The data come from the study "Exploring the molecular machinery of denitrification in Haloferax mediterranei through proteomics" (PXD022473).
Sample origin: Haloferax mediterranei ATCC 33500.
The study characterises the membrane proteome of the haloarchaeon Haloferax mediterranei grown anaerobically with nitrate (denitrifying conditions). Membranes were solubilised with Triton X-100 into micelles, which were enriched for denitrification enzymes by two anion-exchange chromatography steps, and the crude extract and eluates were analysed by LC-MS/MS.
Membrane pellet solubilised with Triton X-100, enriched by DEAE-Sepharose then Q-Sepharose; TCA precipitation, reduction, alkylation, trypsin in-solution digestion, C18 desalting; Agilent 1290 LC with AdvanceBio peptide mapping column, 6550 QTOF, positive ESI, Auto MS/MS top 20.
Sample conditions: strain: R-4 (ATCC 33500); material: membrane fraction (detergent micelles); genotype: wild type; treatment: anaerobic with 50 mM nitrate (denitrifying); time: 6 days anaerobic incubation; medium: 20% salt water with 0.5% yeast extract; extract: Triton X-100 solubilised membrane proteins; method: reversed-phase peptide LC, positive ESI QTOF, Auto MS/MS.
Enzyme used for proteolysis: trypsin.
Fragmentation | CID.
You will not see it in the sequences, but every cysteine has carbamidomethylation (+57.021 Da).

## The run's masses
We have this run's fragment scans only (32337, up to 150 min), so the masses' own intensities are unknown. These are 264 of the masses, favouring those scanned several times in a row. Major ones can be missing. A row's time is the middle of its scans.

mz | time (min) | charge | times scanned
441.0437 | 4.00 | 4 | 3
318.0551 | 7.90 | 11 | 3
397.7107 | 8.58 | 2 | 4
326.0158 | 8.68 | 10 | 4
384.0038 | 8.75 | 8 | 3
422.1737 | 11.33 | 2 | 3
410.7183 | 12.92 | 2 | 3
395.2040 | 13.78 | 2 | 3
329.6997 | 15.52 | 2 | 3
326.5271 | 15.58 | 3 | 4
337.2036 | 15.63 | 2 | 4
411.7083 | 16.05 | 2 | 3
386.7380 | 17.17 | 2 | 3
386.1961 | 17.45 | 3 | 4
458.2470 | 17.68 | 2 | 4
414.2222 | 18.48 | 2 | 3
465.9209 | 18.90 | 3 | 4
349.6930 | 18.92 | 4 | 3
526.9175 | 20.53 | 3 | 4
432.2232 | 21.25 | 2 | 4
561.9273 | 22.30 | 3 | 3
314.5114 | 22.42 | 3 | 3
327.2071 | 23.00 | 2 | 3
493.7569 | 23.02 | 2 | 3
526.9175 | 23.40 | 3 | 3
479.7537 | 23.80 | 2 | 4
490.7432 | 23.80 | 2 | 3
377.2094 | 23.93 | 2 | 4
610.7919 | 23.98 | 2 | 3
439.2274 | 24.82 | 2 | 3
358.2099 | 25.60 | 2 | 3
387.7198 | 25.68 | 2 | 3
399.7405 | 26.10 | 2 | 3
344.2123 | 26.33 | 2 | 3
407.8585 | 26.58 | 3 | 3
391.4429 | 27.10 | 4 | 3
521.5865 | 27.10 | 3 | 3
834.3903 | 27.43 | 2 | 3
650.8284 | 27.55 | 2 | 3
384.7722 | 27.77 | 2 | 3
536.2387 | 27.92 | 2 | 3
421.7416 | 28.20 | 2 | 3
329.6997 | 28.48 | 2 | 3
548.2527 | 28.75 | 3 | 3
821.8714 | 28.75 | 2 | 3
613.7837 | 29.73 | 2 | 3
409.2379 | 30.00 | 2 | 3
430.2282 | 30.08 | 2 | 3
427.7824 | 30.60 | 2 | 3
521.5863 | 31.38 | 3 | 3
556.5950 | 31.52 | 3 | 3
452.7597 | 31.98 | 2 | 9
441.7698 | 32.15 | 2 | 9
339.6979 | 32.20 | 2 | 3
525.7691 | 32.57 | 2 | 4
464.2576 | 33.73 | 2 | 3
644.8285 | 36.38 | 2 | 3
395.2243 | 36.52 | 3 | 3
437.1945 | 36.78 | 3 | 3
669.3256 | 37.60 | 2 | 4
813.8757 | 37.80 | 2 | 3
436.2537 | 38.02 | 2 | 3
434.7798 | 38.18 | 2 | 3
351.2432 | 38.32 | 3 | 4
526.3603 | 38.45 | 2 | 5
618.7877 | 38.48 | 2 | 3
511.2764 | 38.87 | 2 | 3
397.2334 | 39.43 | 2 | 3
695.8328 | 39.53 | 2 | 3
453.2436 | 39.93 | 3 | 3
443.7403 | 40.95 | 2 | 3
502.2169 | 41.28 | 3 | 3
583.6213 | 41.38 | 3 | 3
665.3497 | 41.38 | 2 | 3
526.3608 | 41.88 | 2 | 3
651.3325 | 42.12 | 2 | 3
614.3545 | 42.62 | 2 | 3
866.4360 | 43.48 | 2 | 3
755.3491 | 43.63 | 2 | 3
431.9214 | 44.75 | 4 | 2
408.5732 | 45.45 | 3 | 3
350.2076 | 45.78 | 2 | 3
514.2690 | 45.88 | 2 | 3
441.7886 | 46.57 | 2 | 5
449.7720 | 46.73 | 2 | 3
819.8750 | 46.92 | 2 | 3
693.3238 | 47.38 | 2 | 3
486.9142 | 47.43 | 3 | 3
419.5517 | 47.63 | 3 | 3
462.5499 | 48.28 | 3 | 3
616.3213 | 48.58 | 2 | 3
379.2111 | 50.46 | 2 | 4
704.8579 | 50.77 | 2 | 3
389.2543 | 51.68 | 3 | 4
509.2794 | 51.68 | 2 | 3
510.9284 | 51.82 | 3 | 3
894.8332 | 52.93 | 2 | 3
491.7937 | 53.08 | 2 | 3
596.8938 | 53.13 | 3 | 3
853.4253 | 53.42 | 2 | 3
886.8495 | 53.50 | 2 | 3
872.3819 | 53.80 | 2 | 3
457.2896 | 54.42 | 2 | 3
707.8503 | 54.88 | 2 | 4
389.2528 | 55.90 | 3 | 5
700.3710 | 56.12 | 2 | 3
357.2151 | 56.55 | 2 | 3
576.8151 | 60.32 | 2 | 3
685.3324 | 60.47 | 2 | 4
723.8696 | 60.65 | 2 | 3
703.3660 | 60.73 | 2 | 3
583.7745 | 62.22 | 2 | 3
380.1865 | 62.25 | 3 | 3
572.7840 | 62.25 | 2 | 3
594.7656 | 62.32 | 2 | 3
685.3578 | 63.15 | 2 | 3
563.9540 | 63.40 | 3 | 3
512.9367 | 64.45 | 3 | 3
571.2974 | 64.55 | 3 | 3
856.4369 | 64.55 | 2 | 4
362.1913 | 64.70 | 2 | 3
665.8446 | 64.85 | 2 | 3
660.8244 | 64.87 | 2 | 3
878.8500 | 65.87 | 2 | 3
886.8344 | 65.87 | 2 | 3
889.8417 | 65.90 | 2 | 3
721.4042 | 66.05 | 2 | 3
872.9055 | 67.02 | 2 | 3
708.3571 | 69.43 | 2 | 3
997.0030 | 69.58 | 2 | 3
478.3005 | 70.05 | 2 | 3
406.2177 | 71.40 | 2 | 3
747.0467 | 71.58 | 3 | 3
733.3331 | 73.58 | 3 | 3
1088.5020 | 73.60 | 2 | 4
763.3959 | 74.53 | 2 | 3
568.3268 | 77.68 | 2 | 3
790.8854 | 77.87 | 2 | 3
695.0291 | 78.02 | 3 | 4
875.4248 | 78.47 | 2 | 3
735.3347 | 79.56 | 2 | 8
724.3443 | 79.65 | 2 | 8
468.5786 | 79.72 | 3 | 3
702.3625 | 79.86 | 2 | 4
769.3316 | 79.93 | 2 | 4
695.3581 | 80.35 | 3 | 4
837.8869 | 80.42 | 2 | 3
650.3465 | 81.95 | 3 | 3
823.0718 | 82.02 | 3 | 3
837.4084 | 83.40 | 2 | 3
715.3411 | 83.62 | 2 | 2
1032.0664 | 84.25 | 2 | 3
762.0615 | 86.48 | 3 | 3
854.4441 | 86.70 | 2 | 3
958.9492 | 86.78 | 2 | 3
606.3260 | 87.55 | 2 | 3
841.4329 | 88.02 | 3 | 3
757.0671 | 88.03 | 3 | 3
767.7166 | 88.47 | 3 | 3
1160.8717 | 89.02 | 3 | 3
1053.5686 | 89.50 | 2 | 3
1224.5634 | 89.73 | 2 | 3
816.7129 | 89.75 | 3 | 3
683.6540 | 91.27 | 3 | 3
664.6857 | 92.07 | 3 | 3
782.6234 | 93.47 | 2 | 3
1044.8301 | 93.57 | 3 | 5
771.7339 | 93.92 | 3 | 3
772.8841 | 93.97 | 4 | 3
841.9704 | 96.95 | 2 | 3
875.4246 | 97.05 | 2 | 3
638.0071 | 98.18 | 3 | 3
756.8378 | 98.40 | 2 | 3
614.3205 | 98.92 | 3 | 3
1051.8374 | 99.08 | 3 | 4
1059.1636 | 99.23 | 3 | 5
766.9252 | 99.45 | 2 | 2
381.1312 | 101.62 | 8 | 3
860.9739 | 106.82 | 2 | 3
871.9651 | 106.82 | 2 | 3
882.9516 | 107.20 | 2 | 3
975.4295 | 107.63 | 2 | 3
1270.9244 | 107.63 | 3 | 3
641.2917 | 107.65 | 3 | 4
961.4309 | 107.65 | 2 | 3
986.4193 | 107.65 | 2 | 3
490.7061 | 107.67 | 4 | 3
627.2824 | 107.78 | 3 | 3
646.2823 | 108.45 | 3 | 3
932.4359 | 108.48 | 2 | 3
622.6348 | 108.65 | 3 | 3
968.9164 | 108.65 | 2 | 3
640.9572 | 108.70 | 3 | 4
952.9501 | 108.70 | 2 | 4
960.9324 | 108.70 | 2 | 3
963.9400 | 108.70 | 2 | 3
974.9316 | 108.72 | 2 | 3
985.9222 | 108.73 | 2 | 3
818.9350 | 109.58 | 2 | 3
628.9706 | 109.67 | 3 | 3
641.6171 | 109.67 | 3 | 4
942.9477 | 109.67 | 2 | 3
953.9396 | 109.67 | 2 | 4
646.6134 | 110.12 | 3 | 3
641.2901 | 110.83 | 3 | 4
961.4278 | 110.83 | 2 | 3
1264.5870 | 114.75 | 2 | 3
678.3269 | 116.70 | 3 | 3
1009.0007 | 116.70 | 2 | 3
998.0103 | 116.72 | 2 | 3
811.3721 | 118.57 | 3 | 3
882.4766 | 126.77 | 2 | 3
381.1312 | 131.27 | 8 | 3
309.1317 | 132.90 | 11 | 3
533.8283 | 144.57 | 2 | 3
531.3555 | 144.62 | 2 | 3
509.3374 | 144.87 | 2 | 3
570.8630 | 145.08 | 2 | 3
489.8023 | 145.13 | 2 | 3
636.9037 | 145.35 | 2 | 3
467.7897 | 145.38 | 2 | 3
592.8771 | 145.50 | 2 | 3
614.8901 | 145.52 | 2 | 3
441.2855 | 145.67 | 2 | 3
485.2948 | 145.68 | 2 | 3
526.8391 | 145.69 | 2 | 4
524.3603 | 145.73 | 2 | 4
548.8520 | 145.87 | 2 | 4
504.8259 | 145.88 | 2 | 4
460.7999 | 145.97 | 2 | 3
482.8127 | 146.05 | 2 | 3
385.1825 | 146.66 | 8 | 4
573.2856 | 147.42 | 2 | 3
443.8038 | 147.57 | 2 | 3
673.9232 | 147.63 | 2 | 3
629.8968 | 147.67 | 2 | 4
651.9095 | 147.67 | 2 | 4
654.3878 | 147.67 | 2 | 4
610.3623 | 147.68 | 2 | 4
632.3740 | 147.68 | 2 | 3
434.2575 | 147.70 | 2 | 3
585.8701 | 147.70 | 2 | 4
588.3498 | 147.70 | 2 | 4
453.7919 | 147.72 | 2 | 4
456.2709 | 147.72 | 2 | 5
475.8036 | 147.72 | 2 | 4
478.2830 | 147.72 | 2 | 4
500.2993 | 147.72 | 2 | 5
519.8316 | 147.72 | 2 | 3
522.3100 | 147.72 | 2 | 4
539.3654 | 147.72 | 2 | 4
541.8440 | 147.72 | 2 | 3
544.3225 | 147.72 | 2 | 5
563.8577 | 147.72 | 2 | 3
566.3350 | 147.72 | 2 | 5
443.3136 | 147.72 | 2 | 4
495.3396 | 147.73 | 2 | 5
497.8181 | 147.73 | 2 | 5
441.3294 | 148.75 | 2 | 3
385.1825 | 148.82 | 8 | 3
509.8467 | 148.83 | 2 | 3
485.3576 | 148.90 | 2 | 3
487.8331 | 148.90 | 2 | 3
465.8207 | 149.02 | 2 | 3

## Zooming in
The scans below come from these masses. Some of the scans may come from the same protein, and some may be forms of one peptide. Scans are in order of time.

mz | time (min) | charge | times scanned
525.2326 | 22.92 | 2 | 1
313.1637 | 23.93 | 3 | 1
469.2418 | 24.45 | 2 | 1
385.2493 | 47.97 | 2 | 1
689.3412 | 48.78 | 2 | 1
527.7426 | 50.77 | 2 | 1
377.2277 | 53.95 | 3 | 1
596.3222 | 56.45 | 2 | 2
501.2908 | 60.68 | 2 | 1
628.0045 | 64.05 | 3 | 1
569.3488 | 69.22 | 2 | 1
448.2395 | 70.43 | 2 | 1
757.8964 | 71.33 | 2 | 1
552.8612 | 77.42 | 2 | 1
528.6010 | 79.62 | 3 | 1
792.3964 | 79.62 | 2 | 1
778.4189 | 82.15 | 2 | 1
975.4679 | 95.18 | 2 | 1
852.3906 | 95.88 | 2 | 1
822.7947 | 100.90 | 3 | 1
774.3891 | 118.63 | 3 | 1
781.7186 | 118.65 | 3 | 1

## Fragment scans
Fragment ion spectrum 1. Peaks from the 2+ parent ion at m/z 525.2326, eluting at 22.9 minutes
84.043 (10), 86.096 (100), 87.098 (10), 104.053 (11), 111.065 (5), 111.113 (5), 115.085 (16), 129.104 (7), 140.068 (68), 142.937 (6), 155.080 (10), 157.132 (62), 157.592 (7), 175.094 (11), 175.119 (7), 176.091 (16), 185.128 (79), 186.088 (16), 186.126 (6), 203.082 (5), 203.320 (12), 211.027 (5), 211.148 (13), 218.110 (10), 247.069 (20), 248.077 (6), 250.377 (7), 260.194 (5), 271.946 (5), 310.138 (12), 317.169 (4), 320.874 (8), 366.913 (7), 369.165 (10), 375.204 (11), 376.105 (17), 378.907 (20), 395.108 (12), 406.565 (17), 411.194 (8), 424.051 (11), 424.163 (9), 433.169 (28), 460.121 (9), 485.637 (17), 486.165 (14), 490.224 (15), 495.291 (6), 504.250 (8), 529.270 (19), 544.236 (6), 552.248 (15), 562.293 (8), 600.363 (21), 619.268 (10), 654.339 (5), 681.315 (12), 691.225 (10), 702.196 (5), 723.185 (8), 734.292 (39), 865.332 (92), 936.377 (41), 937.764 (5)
Proposed peptides:
1. IAMDEDEAR - 99%
Source protein: Succinate--CoA ligase [ADP-forming] subunit beta (sucC, I3R7E5)
Fragment ions: 84.043 (imm. E-H2O); 86.096 (imm. L/I); 87.098 (imm. L/I M+1); 104.053 (imm. M); 157.132 (a2); 175.119 (y1); 185.128 (b2); 203.082 (internal AM); 310.138 (y5^2+); 375.204 (y3); 424.163 (y7-H2O^2+); 433.169 (y7^2+); 490.224 (y4); 619.268 (y5); 734.292 (y6); 865.332 (y7); 936.377 (y8)

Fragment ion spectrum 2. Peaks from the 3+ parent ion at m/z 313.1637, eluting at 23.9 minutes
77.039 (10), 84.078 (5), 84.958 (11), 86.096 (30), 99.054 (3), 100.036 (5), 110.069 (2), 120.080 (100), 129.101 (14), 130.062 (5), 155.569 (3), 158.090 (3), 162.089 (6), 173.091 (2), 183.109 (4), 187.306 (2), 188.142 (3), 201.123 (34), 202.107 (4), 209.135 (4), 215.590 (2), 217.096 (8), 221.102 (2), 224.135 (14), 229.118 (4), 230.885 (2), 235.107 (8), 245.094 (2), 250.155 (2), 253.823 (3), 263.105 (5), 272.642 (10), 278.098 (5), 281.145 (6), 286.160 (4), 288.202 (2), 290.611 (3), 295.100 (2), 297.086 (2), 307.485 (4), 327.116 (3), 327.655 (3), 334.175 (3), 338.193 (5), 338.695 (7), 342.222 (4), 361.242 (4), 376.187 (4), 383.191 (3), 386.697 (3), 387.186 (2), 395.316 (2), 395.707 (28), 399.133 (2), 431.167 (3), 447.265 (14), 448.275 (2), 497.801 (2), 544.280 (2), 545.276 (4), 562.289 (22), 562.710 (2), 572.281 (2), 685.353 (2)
Proposed peptides:
1. FDLDSGRK - 98%
Source protein: Probable respiratory nitrate reductase subunit cytochrome b-561 (narC, I3R9N1)
Fragment ions: 86.096 (imm. L/I); 120.080 (imm. F); 129.101 (y1-H2O); 201.123 (internal DL-CO); 224.135 (y4^2+); 229.118 (internal DL); 235.107 (a2); 245.094 (b2-H2O); 263.105 (b2); 272.642 (y5-H2O^2+); 307.485 (prec-NH3^3+); 338.193 (y6^2+); 342.222 (y3-H2O); 376.187 (b3); 386.697 (y7-H2O^2+); 387.186 (b7-H2O^2+); 395.707 (y7^2+); 447.265 (y4); 544.280 (y5-H2O); 545.276 (y5-NH3); 562.289 (y5)

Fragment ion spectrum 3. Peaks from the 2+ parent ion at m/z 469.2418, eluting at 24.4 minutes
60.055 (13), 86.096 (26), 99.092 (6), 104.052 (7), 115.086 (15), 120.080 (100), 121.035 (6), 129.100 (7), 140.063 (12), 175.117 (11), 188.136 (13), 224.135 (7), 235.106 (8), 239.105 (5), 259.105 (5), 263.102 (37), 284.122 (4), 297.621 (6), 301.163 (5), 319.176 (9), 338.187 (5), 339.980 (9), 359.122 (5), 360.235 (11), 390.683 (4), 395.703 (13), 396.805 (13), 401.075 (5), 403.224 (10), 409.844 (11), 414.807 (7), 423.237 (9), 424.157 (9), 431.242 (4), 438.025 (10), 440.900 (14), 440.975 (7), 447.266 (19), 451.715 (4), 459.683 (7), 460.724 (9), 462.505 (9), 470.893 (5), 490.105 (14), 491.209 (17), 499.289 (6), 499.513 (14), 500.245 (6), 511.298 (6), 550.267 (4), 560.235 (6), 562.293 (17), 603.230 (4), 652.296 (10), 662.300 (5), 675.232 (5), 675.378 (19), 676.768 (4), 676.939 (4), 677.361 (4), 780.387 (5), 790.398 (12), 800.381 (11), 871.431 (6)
Same neutral mass as scan 2, in a different charge state. Shared peaks include that scan's b2, y4, y4^2+, y5, y6^2+ and y7^2+.
Proposed peptides:
1. FDLDSGRK - 99%
Source protein: Probable respiratory nitrate reductase subunit cytochrome b-561 (narC, I3R9N1)
Fragment ions: 86.096 (imm. L/I); 120.080 (imm. F); 129.100 (y1-H2O); 224.135 (y4^2+); 235.106 (a2); 263.102 (b2); 301.163 (internal SGR); 338.187 (y6^2+); 360.235 (y3); 395.703 (y7^2+); 447.266 (y4); 460.724 (prec-NH3^2+); 491.209 (b4); 560.235 (b5-H2O); 562.293 (y5); 675.378 (y6); 790.398 (y7)

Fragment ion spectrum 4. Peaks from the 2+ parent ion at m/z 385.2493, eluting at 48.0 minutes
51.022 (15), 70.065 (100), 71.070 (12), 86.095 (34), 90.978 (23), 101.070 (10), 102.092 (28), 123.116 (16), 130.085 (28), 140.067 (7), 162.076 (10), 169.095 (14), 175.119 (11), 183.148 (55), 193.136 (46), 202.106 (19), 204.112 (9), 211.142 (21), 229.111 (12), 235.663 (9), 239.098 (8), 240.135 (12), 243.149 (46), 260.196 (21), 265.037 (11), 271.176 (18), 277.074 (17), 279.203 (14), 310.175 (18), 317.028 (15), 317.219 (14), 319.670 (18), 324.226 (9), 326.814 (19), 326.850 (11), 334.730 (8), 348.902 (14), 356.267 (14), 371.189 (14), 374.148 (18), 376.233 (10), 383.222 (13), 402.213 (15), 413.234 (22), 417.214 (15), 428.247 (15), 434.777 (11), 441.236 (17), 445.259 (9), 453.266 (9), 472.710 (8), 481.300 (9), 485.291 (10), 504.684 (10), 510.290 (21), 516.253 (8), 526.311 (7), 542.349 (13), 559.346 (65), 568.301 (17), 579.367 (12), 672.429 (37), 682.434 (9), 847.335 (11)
Proposed peptides:
1. PLIEGLK - 90%
Source protein: NAD-dependent epimerase/dehydratase family protein (nolA_2, I3R0T6)
Fragment ions: 70.065 (imm. P); 86.095 (imm. L/I); 130.085 (y1-NH3); 183.148 (a2); 193.136 (b2-H2O); 211.142 (b2); 260.196 (y2); 271.176 (y5-H2O^2+); 317.219 (y3); 324.226 (b3); 376.233 (prec-H2O^2+); 428.247 (y4-H2O); 453.266 (b4); 510.290 (b5); 559.346 (y5); 672.429 (y6)

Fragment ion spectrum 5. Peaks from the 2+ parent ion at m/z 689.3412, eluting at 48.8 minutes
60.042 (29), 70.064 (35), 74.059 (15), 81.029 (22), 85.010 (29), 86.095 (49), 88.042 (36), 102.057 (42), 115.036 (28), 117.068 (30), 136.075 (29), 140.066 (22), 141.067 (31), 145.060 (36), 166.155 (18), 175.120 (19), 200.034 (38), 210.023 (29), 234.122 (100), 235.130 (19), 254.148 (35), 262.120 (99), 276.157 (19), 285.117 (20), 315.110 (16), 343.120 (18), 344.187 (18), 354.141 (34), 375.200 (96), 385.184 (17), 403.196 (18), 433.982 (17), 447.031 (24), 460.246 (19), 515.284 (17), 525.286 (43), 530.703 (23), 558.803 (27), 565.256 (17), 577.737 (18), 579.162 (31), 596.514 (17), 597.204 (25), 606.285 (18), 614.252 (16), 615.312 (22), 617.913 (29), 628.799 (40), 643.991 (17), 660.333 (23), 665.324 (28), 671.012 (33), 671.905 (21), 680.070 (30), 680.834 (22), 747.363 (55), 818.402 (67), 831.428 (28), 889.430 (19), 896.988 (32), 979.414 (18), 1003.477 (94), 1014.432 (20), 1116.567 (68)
Proposed peptides:
1. NFINAASAEGVER - 99%
Source protein: NAD-dependent epimerase/dehydratase family protein (nolA_2, I3R0T6)
Fragment ions: 86.095 (imm. L/I); 175.120 (y1); 234.122 (a2); 262.120 (b2); 375.200 (b3); 460.246 (y4); 660.333 (y6); 680.834 (prec-NH3^2+); 747.363 (y7); 818.402 (y8); 889.430 (y9); 1003.477 (y10); 1116.567 (y11)

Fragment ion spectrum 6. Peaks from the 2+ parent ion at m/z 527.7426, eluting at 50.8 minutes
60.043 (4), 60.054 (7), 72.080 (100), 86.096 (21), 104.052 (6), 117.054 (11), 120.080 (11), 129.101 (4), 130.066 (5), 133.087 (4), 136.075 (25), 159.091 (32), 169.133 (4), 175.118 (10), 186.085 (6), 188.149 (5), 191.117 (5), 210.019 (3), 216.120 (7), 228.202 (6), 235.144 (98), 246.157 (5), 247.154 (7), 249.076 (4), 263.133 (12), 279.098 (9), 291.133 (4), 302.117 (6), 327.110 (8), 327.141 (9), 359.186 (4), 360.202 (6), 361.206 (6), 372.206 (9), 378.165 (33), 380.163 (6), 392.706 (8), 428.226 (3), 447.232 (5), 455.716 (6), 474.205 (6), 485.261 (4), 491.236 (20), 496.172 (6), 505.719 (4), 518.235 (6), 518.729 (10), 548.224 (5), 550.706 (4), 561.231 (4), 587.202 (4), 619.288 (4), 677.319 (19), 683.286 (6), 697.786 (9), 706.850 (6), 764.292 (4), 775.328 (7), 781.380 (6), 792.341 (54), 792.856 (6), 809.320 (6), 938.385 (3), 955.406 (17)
Proposed peptides:
1. VYDWMNAR - 99%
Source protein: Probable respiratory nitrate reductase subunit cytochrome b-561 (narC, I3R9N1)
Fragment ions: 72.080 (imm. V); 104.052 (imm. M); 136.075 (imm. Y); 159.091 (imm. W); 175.118 (y1); 186.085 (internal NA); 235.144 (a2); 246.157 (y2); 279.098 (internal YD); 360.202 (y3); 378.165 (b3); 474.205 (y4-NH3); 491.236 (y4); 518.729 (prec-H2O^2+); 677.319 (y5); 775.328 (y6-NH3); 792.341 (y6); 809.320 (b6); 938.385 (y7-NH3); 955.406 (y7)

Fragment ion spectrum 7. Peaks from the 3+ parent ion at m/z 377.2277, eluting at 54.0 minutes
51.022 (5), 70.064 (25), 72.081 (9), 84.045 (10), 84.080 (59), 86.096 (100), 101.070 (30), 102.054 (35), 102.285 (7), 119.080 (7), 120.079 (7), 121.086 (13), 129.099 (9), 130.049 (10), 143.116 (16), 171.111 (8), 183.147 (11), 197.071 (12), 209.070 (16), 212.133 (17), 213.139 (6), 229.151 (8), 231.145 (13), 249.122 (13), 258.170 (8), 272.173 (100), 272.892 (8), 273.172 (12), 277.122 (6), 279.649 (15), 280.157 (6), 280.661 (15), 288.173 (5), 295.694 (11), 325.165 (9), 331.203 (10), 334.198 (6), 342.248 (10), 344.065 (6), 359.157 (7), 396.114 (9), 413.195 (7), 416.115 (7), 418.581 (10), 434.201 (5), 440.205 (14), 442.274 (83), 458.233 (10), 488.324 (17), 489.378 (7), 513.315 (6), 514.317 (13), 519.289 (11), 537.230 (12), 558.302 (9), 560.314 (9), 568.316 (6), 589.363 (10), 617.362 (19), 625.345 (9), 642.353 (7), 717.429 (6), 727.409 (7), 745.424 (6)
Proposed peptides:
1. KIVFEAGIPR - 95%
Source protein: Succinate--CoA ligase [ADP-forming] subunit beta (sucC, I3R7E5)
Fragment ions: 70.064 (imm. P); 72.081 (imm. V); 84.045 (imm. E-H2O); 84.080 (imm. K-NH3); 86.096 (imm. L/I); 102.054 (imm. E); 120.079 (imm. F); 272.173 (y2); 442.274 (y4); 488.324 (b4); 513.315 (y5); 617.362 (b5); 642.353 (y6); 717.429 (a7); 727.409 (b7-H2O); 745.424 (b7)

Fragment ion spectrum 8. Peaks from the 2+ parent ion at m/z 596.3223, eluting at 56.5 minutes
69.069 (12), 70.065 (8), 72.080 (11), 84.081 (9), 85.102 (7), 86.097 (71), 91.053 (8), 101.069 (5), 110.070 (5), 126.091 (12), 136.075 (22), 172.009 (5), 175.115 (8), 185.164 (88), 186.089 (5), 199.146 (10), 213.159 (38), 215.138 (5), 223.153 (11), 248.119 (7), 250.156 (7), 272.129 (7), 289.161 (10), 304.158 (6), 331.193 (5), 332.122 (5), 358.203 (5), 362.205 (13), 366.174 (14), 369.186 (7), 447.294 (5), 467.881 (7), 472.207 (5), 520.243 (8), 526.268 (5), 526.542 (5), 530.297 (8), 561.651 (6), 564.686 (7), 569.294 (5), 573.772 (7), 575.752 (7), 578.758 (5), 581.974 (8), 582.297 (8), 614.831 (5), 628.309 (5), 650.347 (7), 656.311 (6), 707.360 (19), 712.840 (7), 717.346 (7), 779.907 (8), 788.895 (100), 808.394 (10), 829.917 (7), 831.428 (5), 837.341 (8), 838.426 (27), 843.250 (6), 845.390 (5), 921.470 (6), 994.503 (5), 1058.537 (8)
Proposed peptides:
1. VVYLGGLGEER - 90%
Source protein: NAD-dependent epimerase/dehydratase family protein (nolA_2, I3R0T6)
Fragment ions: 72.080 (imm. V); 86.097 (imm. L/I); 136.075 (imm. Y); 199.146 (b2); 304.158 (y2); 362.205 (b3); 472.207 (y4-H2O); 717.346 (y7)

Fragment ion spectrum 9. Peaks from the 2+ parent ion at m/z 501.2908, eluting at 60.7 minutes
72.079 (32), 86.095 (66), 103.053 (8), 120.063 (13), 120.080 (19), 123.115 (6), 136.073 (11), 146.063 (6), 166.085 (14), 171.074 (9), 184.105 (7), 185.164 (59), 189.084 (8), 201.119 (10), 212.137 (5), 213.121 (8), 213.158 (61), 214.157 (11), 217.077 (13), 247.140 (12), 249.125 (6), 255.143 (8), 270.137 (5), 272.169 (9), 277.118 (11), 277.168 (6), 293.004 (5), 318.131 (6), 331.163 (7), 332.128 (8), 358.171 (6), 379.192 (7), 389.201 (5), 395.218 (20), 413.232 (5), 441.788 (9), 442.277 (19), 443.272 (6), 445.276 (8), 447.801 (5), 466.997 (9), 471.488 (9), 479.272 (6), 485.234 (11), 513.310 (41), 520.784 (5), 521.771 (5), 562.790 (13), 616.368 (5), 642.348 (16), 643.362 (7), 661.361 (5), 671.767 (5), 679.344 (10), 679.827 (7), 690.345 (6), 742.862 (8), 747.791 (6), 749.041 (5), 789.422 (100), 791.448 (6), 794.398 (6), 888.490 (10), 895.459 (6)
Relative to scan 7, this peptide measures about 128.09 Da lighter. Shared peaks include that scan's y2, y4, y5 and y6.
Proposed peptides:
1. IVFEAGIPR - 99%
Source protein: Succinate--CoA ligase [ADP-forming] subunit beta (sucC, I3R7E5)
Fragment ions: 72.079 (imm. V); 86.095 (imm. L/I); 120.080 (imm. F); 185.164 (a2); 213.158 (b2); 247.140 (internal VF); 255.143 (y2-NH3); 272.169 (y2); 277.118 (internal FE); 395.218 (y7^2+); 442.277 (y4); 513.310 (y5); 642.348 (y6); 789.422 (y7); 888.490 (y8)

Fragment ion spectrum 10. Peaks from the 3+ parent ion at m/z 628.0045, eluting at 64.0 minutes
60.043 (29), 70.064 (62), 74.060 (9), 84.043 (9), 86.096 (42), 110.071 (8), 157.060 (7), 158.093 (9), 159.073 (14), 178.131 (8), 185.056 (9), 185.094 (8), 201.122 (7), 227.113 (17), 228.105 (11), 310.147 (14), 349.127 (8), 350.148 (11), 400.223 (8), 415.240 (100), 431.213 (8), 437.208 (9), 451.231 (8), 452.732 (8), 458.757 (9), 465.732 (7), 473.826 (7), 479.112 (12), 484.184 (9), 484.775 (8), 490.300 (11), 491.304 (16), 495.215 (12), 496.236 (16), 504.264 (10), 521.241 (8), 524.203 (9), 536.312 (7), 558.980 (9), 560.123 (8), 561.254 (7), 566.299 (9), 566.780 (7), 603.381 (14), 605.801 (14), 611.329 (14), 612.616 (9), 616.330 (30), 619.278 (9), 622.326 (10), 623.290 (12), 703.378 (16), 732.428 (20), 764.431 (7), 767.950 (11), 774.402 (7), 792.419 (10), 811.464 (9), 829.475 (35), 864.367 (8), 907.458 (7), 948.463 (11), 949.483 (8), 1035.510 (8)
Proposed peptides:
1. EVEHILASSSPELTTLR - 90%
Source protein: NAD-dependent epimerase/dehydratase family protein (nolA_2, I3R0T6)
Fragment ions: 60.043 (imm. S); 70.064 (imm. P); 74.060 (imm. T); 84.043 (imm. E-H2O); 86.096 (imm. L/I); 110.071 (imm. H); 158.093 (y1-NH3); 201.122 (a2); 415.240 (y7^2+); 458.757 (y8^2+); 490.300 (y4); 495.215 (b4); 566.780 (b11-H2O^2+); 603.381 (y5); 622.326 (prec-NH3^3+); 703.378 (b6-H2O); 732.428 (y6); 764.431 (a7); 774.402 (b7-H2O); 792.419 (b7); 811.464 (y7-H2O); 829.475 (y7); 948.463 (b9-H2O); 1035.510 (b10-H2O)

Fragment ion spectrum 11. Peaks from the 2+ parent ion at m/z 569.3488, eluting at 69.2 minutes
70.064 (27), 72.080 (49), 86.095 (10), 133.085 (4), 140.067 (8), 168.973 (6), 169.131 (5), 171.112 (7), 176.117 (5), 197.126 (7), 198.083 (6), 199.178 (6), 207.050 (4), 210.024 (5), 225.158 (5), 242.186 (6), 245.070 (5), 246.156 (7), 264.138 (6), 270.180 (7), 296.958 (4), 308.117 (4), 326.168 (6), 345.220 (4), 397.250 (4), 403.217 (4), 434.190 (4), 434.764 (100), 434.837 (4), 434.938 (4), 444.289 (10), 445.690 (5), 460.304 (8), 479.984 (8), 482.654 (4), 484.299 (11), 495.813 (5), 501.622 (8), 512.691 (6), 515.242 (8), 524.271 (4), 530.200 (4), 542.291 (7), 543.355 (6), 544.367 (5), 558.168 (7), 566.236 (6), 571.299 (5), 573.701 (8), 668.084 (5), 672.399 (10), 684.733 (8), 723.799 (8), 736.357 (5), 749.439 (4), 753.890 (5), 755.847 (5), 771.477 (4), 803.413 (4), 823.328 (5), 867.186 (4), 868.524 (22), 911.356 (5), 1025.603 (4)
Proposed peptides:
1. LGVPVEVVVAR - 90%
Source protein: Universal stress protein UspA (HFX_2630, I3R7U8)
Fragment ions: 70.064 (imm. P); 72.080 (imm. V); 86.095 (imm. L/I); 169.131 (internal VP-CO); 171.112 (b2); 197.126 (internal VP); 242.186 (a3); 246.156 (y2); 270.180 (b3); 326.168 (internal PVE); 345.220 (y3); 434.764 (y8^2+); 444.289 (y4); 484.299 (y9^2+); 543.355 (y5); 672.399 (y6); 771.477 (y7); 868.524 (y8)

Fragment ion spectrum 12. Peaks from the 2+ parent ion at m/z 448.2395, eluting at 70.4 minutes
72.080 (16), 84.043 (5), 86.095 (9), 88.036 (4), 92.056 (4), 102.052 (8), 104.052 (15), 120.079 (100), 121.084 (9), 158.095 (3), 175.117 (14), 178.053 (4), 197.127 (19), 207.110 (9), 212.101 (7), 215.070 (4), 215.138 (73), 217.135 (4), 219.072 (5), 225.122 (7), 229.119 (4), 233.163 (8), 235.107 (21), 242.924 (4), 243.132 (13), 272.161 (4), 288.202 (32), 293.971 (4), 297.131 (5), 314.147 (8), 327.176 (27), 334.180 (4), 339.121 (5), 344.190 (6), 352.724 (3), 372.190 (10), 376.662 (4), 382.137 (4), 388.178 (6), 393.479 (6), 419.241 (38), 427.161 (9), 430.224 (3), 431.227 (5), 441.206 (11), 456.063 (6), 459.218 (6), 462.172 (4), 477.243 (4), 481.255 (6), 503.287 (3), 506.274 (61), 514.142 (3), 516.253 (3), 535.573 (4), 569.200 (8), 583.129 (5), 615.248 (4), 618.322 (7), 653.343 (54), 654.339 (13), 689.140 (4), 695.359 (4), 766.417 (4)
Proposed peptides:
1. ELFSMLR - 99%
Source protein: Formimidoylglutamase (hutG, I3RB41)
Fragment ions: 84.043 (imm. E-H2O); 86.095 (imm. L/I); 104.052 (imm. M); 120.079 (imm. F); 121.084 (imm. F M+1); 158.095 (y1-NH3); 175.117 (y1); 207.110 (internal FS-CO); 215.138 (a2); 225.122 (b2-H2O); 235.107 (internal FS); 243.132 (b2); 288.202 (y2); 327.176 (y5^2+); 372.190 (b3-H2O); 419.241 (y3); 459.218 (b4-H2O); 477.243 (b4); 506.274 (y4); 653.343 (y5); 766.417 (y6)

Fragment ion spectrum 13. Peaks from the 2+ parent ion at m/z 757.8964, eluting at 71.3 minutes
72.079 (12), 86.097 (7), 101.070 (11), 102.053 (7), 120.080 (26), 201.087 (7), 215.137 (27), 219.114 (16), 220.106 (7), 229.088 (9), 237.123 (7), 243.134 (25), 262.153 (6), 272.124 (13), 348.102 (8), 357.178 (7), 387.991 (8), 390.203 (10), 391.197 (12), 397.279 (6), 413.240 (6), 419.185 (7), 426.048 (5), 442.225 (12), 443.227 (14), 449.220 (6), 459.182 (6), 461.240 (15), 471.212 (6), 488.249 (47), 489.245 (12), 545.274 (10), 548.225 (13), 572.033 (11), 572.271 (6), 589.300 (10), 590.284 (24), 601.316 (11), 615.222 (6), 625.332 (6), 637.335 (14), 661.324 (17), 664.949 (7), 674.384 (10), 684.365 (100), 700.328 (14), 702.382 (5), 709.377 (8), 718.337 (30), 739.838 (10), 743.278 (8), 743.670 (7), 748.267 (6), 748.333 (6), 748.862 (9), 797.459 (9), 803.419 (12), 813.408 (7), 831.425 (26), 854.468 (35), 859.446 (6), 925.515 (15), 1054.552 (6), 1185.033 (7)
Proposed peptides:
1. EIFAEAGIPVPESR - 99%
Source protein: Succinate--CoA ligase [ADP-forming] subunit beta (sucC, I3R7E5)
Fragment ions: 72.079 (imm. V); 86.097 (imm. L/I); 102.053 (a1); 120.080 (imm. F); 201.087 (internal AE); 215.137 (a2); 219.114 (internal FA); 243.134 (b2); 262.153 (y2); 272.124 (internal AEA); 390.203 (b3); 391.197 (y3); 443.227 (b4-H2O); 461.240 (b4); 471.212 (y4-NH3); 488.249 (y4); 572.271 (b5-H2O); 590.284 (b5); 661.324 (b6); 684.365 (y6); 700.328 (b7-H2O); 718.337 (b7); 797.459 (y7); 813.408 (b8-H2O); 831.425 (b8); 854.468 (y8); 925.515 (y9); 1054.552 (y10)

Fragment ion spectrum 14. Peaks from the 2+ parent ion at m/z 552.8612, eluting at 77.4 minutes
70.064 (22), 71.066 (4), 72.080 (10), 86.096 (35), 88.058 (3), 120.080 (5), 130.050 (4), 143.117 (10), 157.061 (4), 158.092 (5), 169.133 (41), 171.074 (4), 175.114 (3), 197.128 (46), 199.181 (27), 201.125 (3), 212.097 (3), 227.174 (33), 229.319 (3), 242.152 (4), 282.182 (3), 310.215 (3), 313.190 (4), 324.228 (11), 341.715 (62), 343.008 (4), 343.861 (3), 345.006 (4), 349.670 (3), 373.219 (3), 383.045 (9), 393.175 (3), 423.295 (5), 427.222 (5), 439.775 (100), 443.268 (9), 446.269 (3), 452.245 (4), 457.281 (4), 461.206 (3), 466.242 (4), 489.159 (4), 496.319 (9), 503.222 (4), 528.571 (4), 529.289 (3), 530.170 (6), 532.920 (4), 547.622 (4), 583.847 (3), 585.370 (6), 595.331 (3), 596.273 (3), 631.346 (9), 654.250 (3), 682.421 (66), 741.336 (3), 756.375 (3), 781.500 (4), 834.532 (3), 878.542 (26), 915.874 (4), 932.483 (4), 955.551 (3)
Proposed peptides:
1. ILPVPVLTPR - 99%
Source protein: NAD-dependent epimerase/dehydratase family protein (nolA_2, I3R0T6)
Fragment ions: 70.064 (imm. P); 71.066 (imm. P M+1); 72.080 (imm. V); 86.096 (imm. L/I); 158.092 (y1-NH3); 169.133 (internal PV-CO); 197.128 (internal PV); 199.181 (a2); 227.174 (b2); 324.228 (b3); 341.715 (y6^2+); 373.219 (y3); 423.295 (b4); 439.775 (y8^2+); 496.319 (y9^2+); 585.370 (y5); 682.421 (y6); 878.542 (y8)

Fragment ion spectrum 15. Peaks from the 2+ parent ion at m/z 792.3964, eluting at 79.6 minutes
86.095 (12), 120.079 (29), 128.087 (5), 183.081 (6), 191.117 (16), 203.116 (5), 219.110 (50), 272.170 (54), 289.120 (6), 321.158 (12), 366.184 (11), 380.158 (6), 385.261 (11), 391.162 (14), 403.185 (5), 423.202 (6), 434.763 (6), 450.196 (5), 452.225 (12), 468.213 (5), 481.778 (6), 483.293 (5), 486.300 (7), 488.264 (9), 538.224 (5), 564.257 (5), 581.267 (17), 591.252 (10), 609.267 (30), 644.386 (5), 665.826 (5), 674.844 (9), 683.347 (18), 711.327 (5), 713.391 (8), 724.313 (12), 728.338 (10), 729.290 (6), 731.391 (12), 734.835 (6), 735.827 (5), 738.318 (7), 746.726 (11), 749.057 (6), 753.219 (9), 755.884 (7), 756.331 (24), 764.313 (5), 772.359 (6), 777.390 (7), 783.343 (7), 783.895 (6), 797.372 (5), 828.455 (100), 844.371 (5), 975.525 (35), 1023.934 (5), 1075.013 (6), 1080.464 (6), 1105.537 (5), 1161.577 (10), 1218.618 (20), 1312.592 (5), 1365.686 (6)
Proposed peptides:
1. AFFGGEFPSSATIPR - 99%
Source protein: Probable respiratory nitrate reductase subunit cytochrome b-561 (narC, I3R9N1)
Fragment ions: 86.095 (imm. L/I); 120.079 (imm. F); 191.117 (a2); 219.110 (b2); 272.170 (y2); 366.184 (b3); 385.261 (y3); 391.162 (internal FGGE); 423.202 (b4); 486.300 (y4); 488.264 (y9^2+); 581.267 (a6); 591.252 (b6-H2O); 609.267 (b6); 674.844 (y13-NH3^2+); 683.347 (y13^2+); 713.391 (y7-H2O); 728.338 (a7); 731.391 (y7); 738.318 (b7-H2O); 756.331 (b7); 783.895 (prec-NH3^2+); 828.455 (y8); 975.525 (y9); 1080.464 (b11-H2O); 1161.577 (y11); 1218.618 (y12); 1365.686 (y13)

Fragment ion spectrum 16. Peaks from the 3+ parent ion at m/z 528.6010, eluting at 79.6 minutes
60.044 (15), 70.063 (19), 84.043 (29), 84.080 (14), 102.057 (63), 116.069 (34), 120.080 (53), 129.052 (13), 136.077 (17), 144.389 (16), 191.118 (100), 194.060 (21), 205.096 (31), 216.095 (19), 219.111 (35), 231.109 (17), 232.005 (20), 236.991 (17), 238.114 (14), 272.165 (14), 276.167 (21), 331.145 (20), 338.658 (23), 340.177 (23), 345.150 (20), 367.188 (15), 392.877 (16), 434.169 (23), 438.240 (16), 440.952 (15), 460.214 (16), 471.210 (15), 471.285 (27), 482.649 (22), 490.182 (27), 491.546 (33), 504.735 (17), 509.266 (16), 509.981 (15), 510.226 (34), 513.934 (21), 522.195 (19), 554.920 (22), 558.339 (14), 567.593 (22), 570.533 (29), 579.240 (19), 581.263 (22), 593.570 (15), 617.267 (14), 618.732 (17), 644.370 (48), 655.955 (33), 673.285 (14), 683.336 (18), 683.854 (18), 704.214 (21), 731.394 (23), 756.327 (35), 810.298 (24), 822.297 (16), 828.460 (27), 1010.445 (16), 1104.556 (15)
Same neutral mass as scan 15, at another charge and at about the same time. Shared peaks include scan 15's b2, b7, y2, y7 and y13^2+.
Proposed peptides:
1. AFFGGEFPSSATIPR - 90%
Source protein: Probable respiratory nitrate reductase subunit cytochrome b-561 (narC, I3R9N1)
Fragment ions: 60.044 (imm. S); 70.063 (imm. P); 84.043 (imm. E-H2O); 120.080 (imm. F); 191.118 (a2); 219.111 (b2); 272.165 (y2); 644.370 (y6); 683.336 (y13^2+); 731.394 (y7); 756.327 (b7); 1104.556 (y10)

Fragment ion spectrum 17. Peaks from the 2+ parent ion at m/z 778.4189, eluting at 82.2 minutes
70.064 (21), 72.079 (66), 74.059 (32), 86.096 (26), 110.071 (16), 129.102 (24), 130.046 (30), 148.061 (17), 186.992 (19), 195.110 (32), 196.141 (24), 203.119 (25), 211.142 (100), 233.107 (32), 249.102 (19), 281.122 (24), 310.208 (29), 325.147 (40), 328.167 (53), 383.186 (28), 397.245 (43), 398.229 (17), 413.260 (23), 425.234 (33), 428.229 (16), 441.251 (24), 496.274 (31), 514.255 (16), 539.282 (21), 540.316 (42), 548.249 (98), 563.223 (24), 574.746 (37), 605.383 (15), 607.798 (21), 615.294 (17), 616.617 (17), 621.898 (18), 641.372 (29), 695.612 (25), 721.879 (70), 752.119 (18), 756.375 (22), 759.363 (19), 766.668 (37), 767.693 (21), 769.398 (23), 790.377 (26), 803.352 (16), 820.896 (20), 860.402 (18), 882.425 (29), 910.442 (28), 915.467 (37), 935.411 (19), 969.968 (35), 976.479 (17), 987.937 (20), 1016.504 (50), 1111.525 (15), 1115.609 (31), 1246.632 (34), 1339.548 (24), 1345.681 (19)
Proposed peptides:
1. LPVMVTPQWVETR - 99%
Source protein: NAD-dependent epimerase/dehydratase family protein (nolA_2, I3R0T6)
Fragment ions: 70.064 (imm. P); 72.079 (imm. V); 74.059 (imm. T); 86.096 (imm. L/I); 211.142 (b2); 310.208 (b3); 328.167 (internal PVM); 441.251 (b4); 540.316 (b5); 615.294 (y10-NH3^2+); 641.372 (b6); 721.879 (y12^2+); 769.398 (prec-H2O^2+); 915.467 (y7); 1016.504 (y8); 1246.632 (y10); 1345.681 (y11)

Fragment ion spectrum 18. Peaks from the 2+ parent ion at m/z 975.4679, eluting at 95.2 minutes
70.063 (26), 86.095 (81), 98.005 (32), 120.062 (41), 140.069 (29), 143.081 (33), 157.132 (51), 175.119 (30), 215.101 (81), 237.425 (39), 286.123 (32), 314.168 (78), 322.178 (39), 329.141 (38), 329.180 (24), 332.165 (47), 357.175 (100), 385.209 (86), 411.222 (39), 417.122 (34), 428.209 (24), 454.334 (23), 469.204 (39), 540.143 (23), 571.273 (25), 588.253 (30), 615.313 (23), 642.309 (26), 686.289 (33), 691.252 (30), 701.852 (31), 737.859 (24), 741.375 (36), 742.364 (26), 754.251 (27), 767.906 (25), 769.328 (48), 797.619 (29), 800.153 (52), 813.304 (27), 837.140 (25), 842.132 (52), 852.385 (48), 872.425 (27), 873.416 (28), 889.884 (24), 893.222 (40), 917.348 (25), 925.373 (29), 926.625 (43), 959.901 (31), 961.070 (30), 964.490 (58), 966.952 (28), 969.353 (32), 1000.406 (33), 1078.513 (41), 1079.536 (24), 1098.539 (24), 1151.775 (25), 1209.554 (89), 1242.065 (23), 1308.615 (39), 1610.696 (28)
Proposed peptides:
1. DVVAADAVMNIDDDALFR - 99%
Source protein: Succinate--CoA ligase [ADP-forming] subunit beta (sucC, I3R7E5)
Fragment ions: 86.095 (imm. L/I); 175.119 (y1); 215.101 (b2); 314.168 (b3); 357.175 (internal VAAD); 385.209 (b4); 417.122 (internal DDDA); 571.273 (b6); 642.309 (b7); 741.375 (b8); 872.425 (b9); 964.490 (y8); 966.952 (prec-NH3^2+); 1078.513 (y9); 1209.554 (y10); 1308.615 (y11)

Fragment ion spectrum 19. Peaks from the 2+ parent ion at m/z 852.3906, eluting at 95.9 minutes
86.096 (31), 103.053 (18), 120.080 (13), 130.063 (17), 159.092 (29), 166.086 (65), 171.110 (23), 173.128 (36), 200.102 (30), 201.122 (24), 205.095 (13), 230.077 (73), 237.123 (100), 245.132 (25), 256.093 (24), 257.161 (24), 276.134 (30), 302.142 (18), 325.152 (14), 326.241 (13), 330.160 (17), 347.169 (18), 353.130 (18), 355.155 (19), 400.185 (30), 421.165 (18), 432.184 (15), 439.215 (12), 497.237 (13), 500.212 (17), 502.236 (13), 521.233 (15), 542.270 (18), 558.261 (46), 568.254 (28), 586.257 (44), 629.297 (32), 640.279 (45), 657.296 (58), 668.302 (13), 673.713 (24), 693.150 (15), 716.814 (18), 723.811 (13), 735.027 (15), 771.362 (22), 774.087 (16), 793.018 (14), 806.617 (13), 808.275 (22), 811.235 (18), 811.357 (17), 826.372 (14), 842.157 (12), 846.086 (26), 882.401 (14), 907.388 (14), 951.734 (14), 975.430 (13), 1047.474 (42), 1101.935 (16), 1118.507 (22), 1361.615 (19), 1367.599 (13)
Proposed peptides: no reliable match

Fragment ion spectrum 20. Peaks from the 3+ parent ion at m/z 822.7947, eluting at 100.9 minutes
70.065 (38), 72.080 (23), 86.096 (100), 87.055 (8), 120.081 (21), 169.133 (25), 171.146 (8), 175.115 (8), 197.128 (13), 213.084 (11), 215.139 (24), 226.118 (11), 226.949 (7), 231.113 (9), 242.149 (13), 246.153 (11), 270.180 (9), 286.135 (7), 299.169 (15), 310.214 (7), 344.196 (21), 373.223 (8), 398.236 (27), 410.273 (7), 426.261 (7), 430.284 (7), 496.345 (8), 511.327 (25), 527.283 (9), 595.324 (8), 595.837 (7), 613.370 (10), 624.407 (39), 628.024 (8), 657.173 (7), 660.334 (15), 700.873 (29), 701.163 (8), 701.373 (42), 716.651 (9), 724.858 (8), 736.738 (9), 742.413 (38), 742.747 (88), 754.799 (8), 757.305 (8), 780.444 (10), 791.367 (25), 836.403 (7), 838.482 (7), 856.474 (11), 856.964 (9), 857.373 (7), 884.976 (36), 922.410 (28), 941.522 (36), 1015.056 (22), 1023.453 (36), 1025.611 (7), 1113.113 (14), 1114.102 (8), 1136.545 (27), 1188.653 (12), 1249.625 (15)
Proposed peptides:
1. GALPVFLGGDNSLTVANVKPLLDR - 90%
Source protein: Formimidoylglutamase (hutG, I3RB41)
Fragment ions: 70.065 (imm. P); 72.080 (imm. V); 86.096 (imm. L/I); 87.055 (imm. N); 120.081 (imm. F); 242.149 (b3); 310.214 (internal LPV); 344.196 (internal PVF); 613.370 (y5); 742.413 (y21^3+); 742.747 (y21^3+ M+1); 856.474 (y16^2+); 884.976 (y17^2+); 941.522 (y18^2+); 1015.056 (y19^2+); 1025.611 (y9); 1113.113 (y21^2+)

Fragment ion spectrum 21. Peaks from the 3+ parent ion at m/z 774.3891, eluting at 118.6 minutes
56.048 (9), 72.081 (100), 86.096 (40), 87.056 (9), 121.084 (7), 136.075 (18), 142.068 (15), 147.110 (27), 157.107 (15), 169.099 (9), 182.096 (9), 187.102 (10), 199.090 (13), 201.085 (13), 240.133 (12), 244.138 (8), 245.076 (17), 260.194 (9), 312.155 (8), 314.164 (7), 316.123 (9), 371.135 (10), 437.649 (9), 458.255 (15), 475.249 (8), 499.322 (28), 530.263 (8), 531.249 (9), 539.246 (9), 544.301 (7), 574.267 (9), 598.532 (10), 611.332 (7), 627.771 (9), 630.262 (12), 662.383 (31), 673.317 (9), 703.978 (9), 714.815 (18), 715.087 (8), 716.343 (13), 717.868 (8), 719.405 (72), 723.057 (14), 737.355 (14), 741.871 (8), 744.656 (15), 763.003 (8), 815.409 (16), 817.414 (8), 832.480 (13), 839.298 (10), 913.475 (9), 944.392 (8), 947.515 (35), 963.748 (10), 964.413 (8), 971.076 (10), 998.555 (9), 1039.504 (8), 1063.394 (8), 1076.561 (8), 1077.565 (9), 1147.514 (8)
Proposed peptides:
1. LASSVEEVMEAVEDIGYPAAIK - 99%
Source protein: Succinate--CoA ligase [ADP-forming] subunit beta (sucC, I3R7E5)
Fragment ions: 72.081 (imm. V); 86.096 (imm. L/I); 136.075 (imm. Y); 147.110 (y1); 201.085 (internal EA); 240.133 (internal PAA); 245.076 (internal ED); 260.194 (y2); 458.255 (b5); 499.322 (y5); 530.263 (y10-NH3^2+); 662.383 (y6); 716.343 (b7); 719.405 (y7); 815.409 (b8); 832.480 (y8); 947.515 (y9); 1076.561 (y10); 1077.565 (y10 M+1)

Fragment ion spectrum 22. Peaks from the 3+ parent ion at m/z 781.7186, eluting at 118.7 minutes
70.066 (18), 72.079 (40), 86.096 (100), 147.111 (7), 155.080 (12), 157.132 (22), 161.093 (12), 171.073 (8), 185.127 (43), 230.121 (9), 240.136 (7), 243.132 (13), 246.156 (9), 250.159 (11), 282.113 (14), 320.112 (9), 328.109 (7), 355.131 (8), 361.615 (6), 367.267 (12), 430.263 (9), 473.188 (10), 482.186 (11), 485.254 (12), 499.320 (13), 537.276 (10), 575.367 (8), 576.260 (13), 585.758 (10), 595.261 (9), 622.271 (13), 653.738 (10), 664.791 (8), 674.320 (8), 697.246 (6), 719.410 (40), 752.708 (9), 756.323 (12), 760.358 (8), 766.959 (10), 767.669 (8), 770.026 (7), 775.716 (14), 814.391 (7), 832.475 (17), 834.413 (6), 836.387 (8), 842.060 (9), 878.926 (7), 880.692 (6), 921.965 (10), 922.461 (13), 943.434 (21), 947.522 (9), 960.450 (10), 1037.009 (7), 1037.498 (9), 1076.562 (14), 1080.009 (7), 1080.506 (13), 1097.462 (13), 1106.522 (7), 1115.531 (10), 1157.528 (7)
Compared with scan 21, the neutral mass is about 21.99 Da heavier. The peaks in common include that scan's y1, y5, y7, y8, y9 and y10.
Proposed peptides:
1. LASSVEEVMEAVEDIGYPAAIK + a sodium ion in place of a proton (+21.982 Da) (site open) - 90%
Source protein: Succinate--CoA ligase [ADP-forming] subunit beta (sucC, I3R7E5)
Fragment ions: 70.066 (imm. P); 72.079 (imm. V); 86.096 (imm. L/I); 147.111 (y1); 157.132 (a2); 185.127 (b2); 250.159 (y5^2+); 499.320 (y5); 719.410 (y7); 775.716 (prec-H2O^3+); 814.391 (y15^2+); 832.475 (y8); 878.926 (y16^2+); 943.434 (y17^2+); 947.522 (y9); 1076.562 (y10); 1080.009 (y20^2+); 1080.506 (y20^2+ M+1); 1097.462 (b10); 1106.522 (y21-H2O^2+); 1115.531 (y21^2+)

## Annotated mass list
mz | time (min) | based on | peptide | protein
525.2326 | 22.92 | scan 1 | IAMDEDEAR | sucC
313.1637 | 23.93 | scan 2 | FDLDSGRK | narC
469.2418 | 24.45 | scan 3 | FDLDSGRK | narC
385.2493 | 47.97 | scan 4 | PLIEGLK | NAD-dependent epimerase/dehydratase family protein (I3R0T6)
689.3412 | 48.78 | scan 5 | NFINAASAEGVER | NAD-dependent epimerase/dehydratase family protein (I3R0T6)
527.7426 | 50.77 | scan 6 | VYDWMNAR | narC
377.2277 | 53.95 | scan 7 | KIVFEAGIPR | sucC
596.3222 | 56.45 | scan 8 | VVYLGGLGEER | NAD-dependent epimerase/dehydratase family protein (I3R0T6)
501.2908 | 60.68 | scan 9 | IVFEAGIPR | sucC
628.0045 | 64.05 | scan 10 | EVEHILASSSPELTTLR | NAD-dependent epimerase/dehydratase family protein (I3R0T6)
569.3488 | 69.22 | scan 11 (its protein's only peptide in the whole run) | LGVPVEVVVAR | Universal stress protein UspA (I3R7U8) (rests on one peptide)
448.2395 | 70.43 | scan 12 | ELFSMLR | hutG
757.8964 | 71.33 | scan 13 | EIFAEAGIPVPESR | sucC
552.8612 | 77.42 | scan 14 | ILPVPVLTPR | NAD-dependent epimerase/dehydratase family protein (I3R0T6)
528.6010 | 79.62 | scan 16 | AFFGGEFPSSATIPR | narC
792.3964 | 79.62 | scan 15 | AFFGGEFPSSATIPR | narC
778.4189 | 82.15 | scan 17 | LPVMVTPQWVETR | NAD-dependent epimerase/dehydratase family protein (I3R0T6)
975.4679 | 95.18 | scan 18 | DVVAADAVMNIDDDALFR | sucC
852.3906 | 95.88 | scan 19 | unassigned | -
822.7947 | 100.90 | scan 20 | GALPVFLGGDNSLTVANVKPLLDR | hutG
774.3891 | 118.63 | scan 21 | LASSVEEVMEAVEDIGYPAAIK | sucC
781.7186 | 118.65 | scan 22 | LASSVEEVMEAVEDIGYPAAIK plus a sodium ion in place of a proton (+21.982 Da), site not determined | sucC

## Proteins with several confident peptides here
- Scans 1, 7, 9, 13, 18, 21 and 22: 6 peptides of Succinate--CoA ligase [ADP-forming] subunit beta (sucC, I3R7E5). These scans cover residues 10-45, 61-69, 154-163 and 200-217 of its 381 residues.
- Scans 2, 3, 6, 15 and 16: 3 peptides of Probable respiratory nitrate reductase subunit cytochrome b-561 (narC, I3R9N1). These scans cover residues 18-33 and 196-210 of its 485 residues.
- Scans 4, 5, 8, 10, 14 and 17: 6 peptides of NAD-dependent epimerase/dehydratase family protein (nolA_2, I3R0T6). These scans cover residues 89-112, 124-140, 162-174, 228-237 and 256-262 of its 310 residues.
- Scans 12 and 20: 2 peptides of Formimidoylglutamase (hutG, I3RB41). These scans cover residues 115-138 and 258-264 of its 309 residues.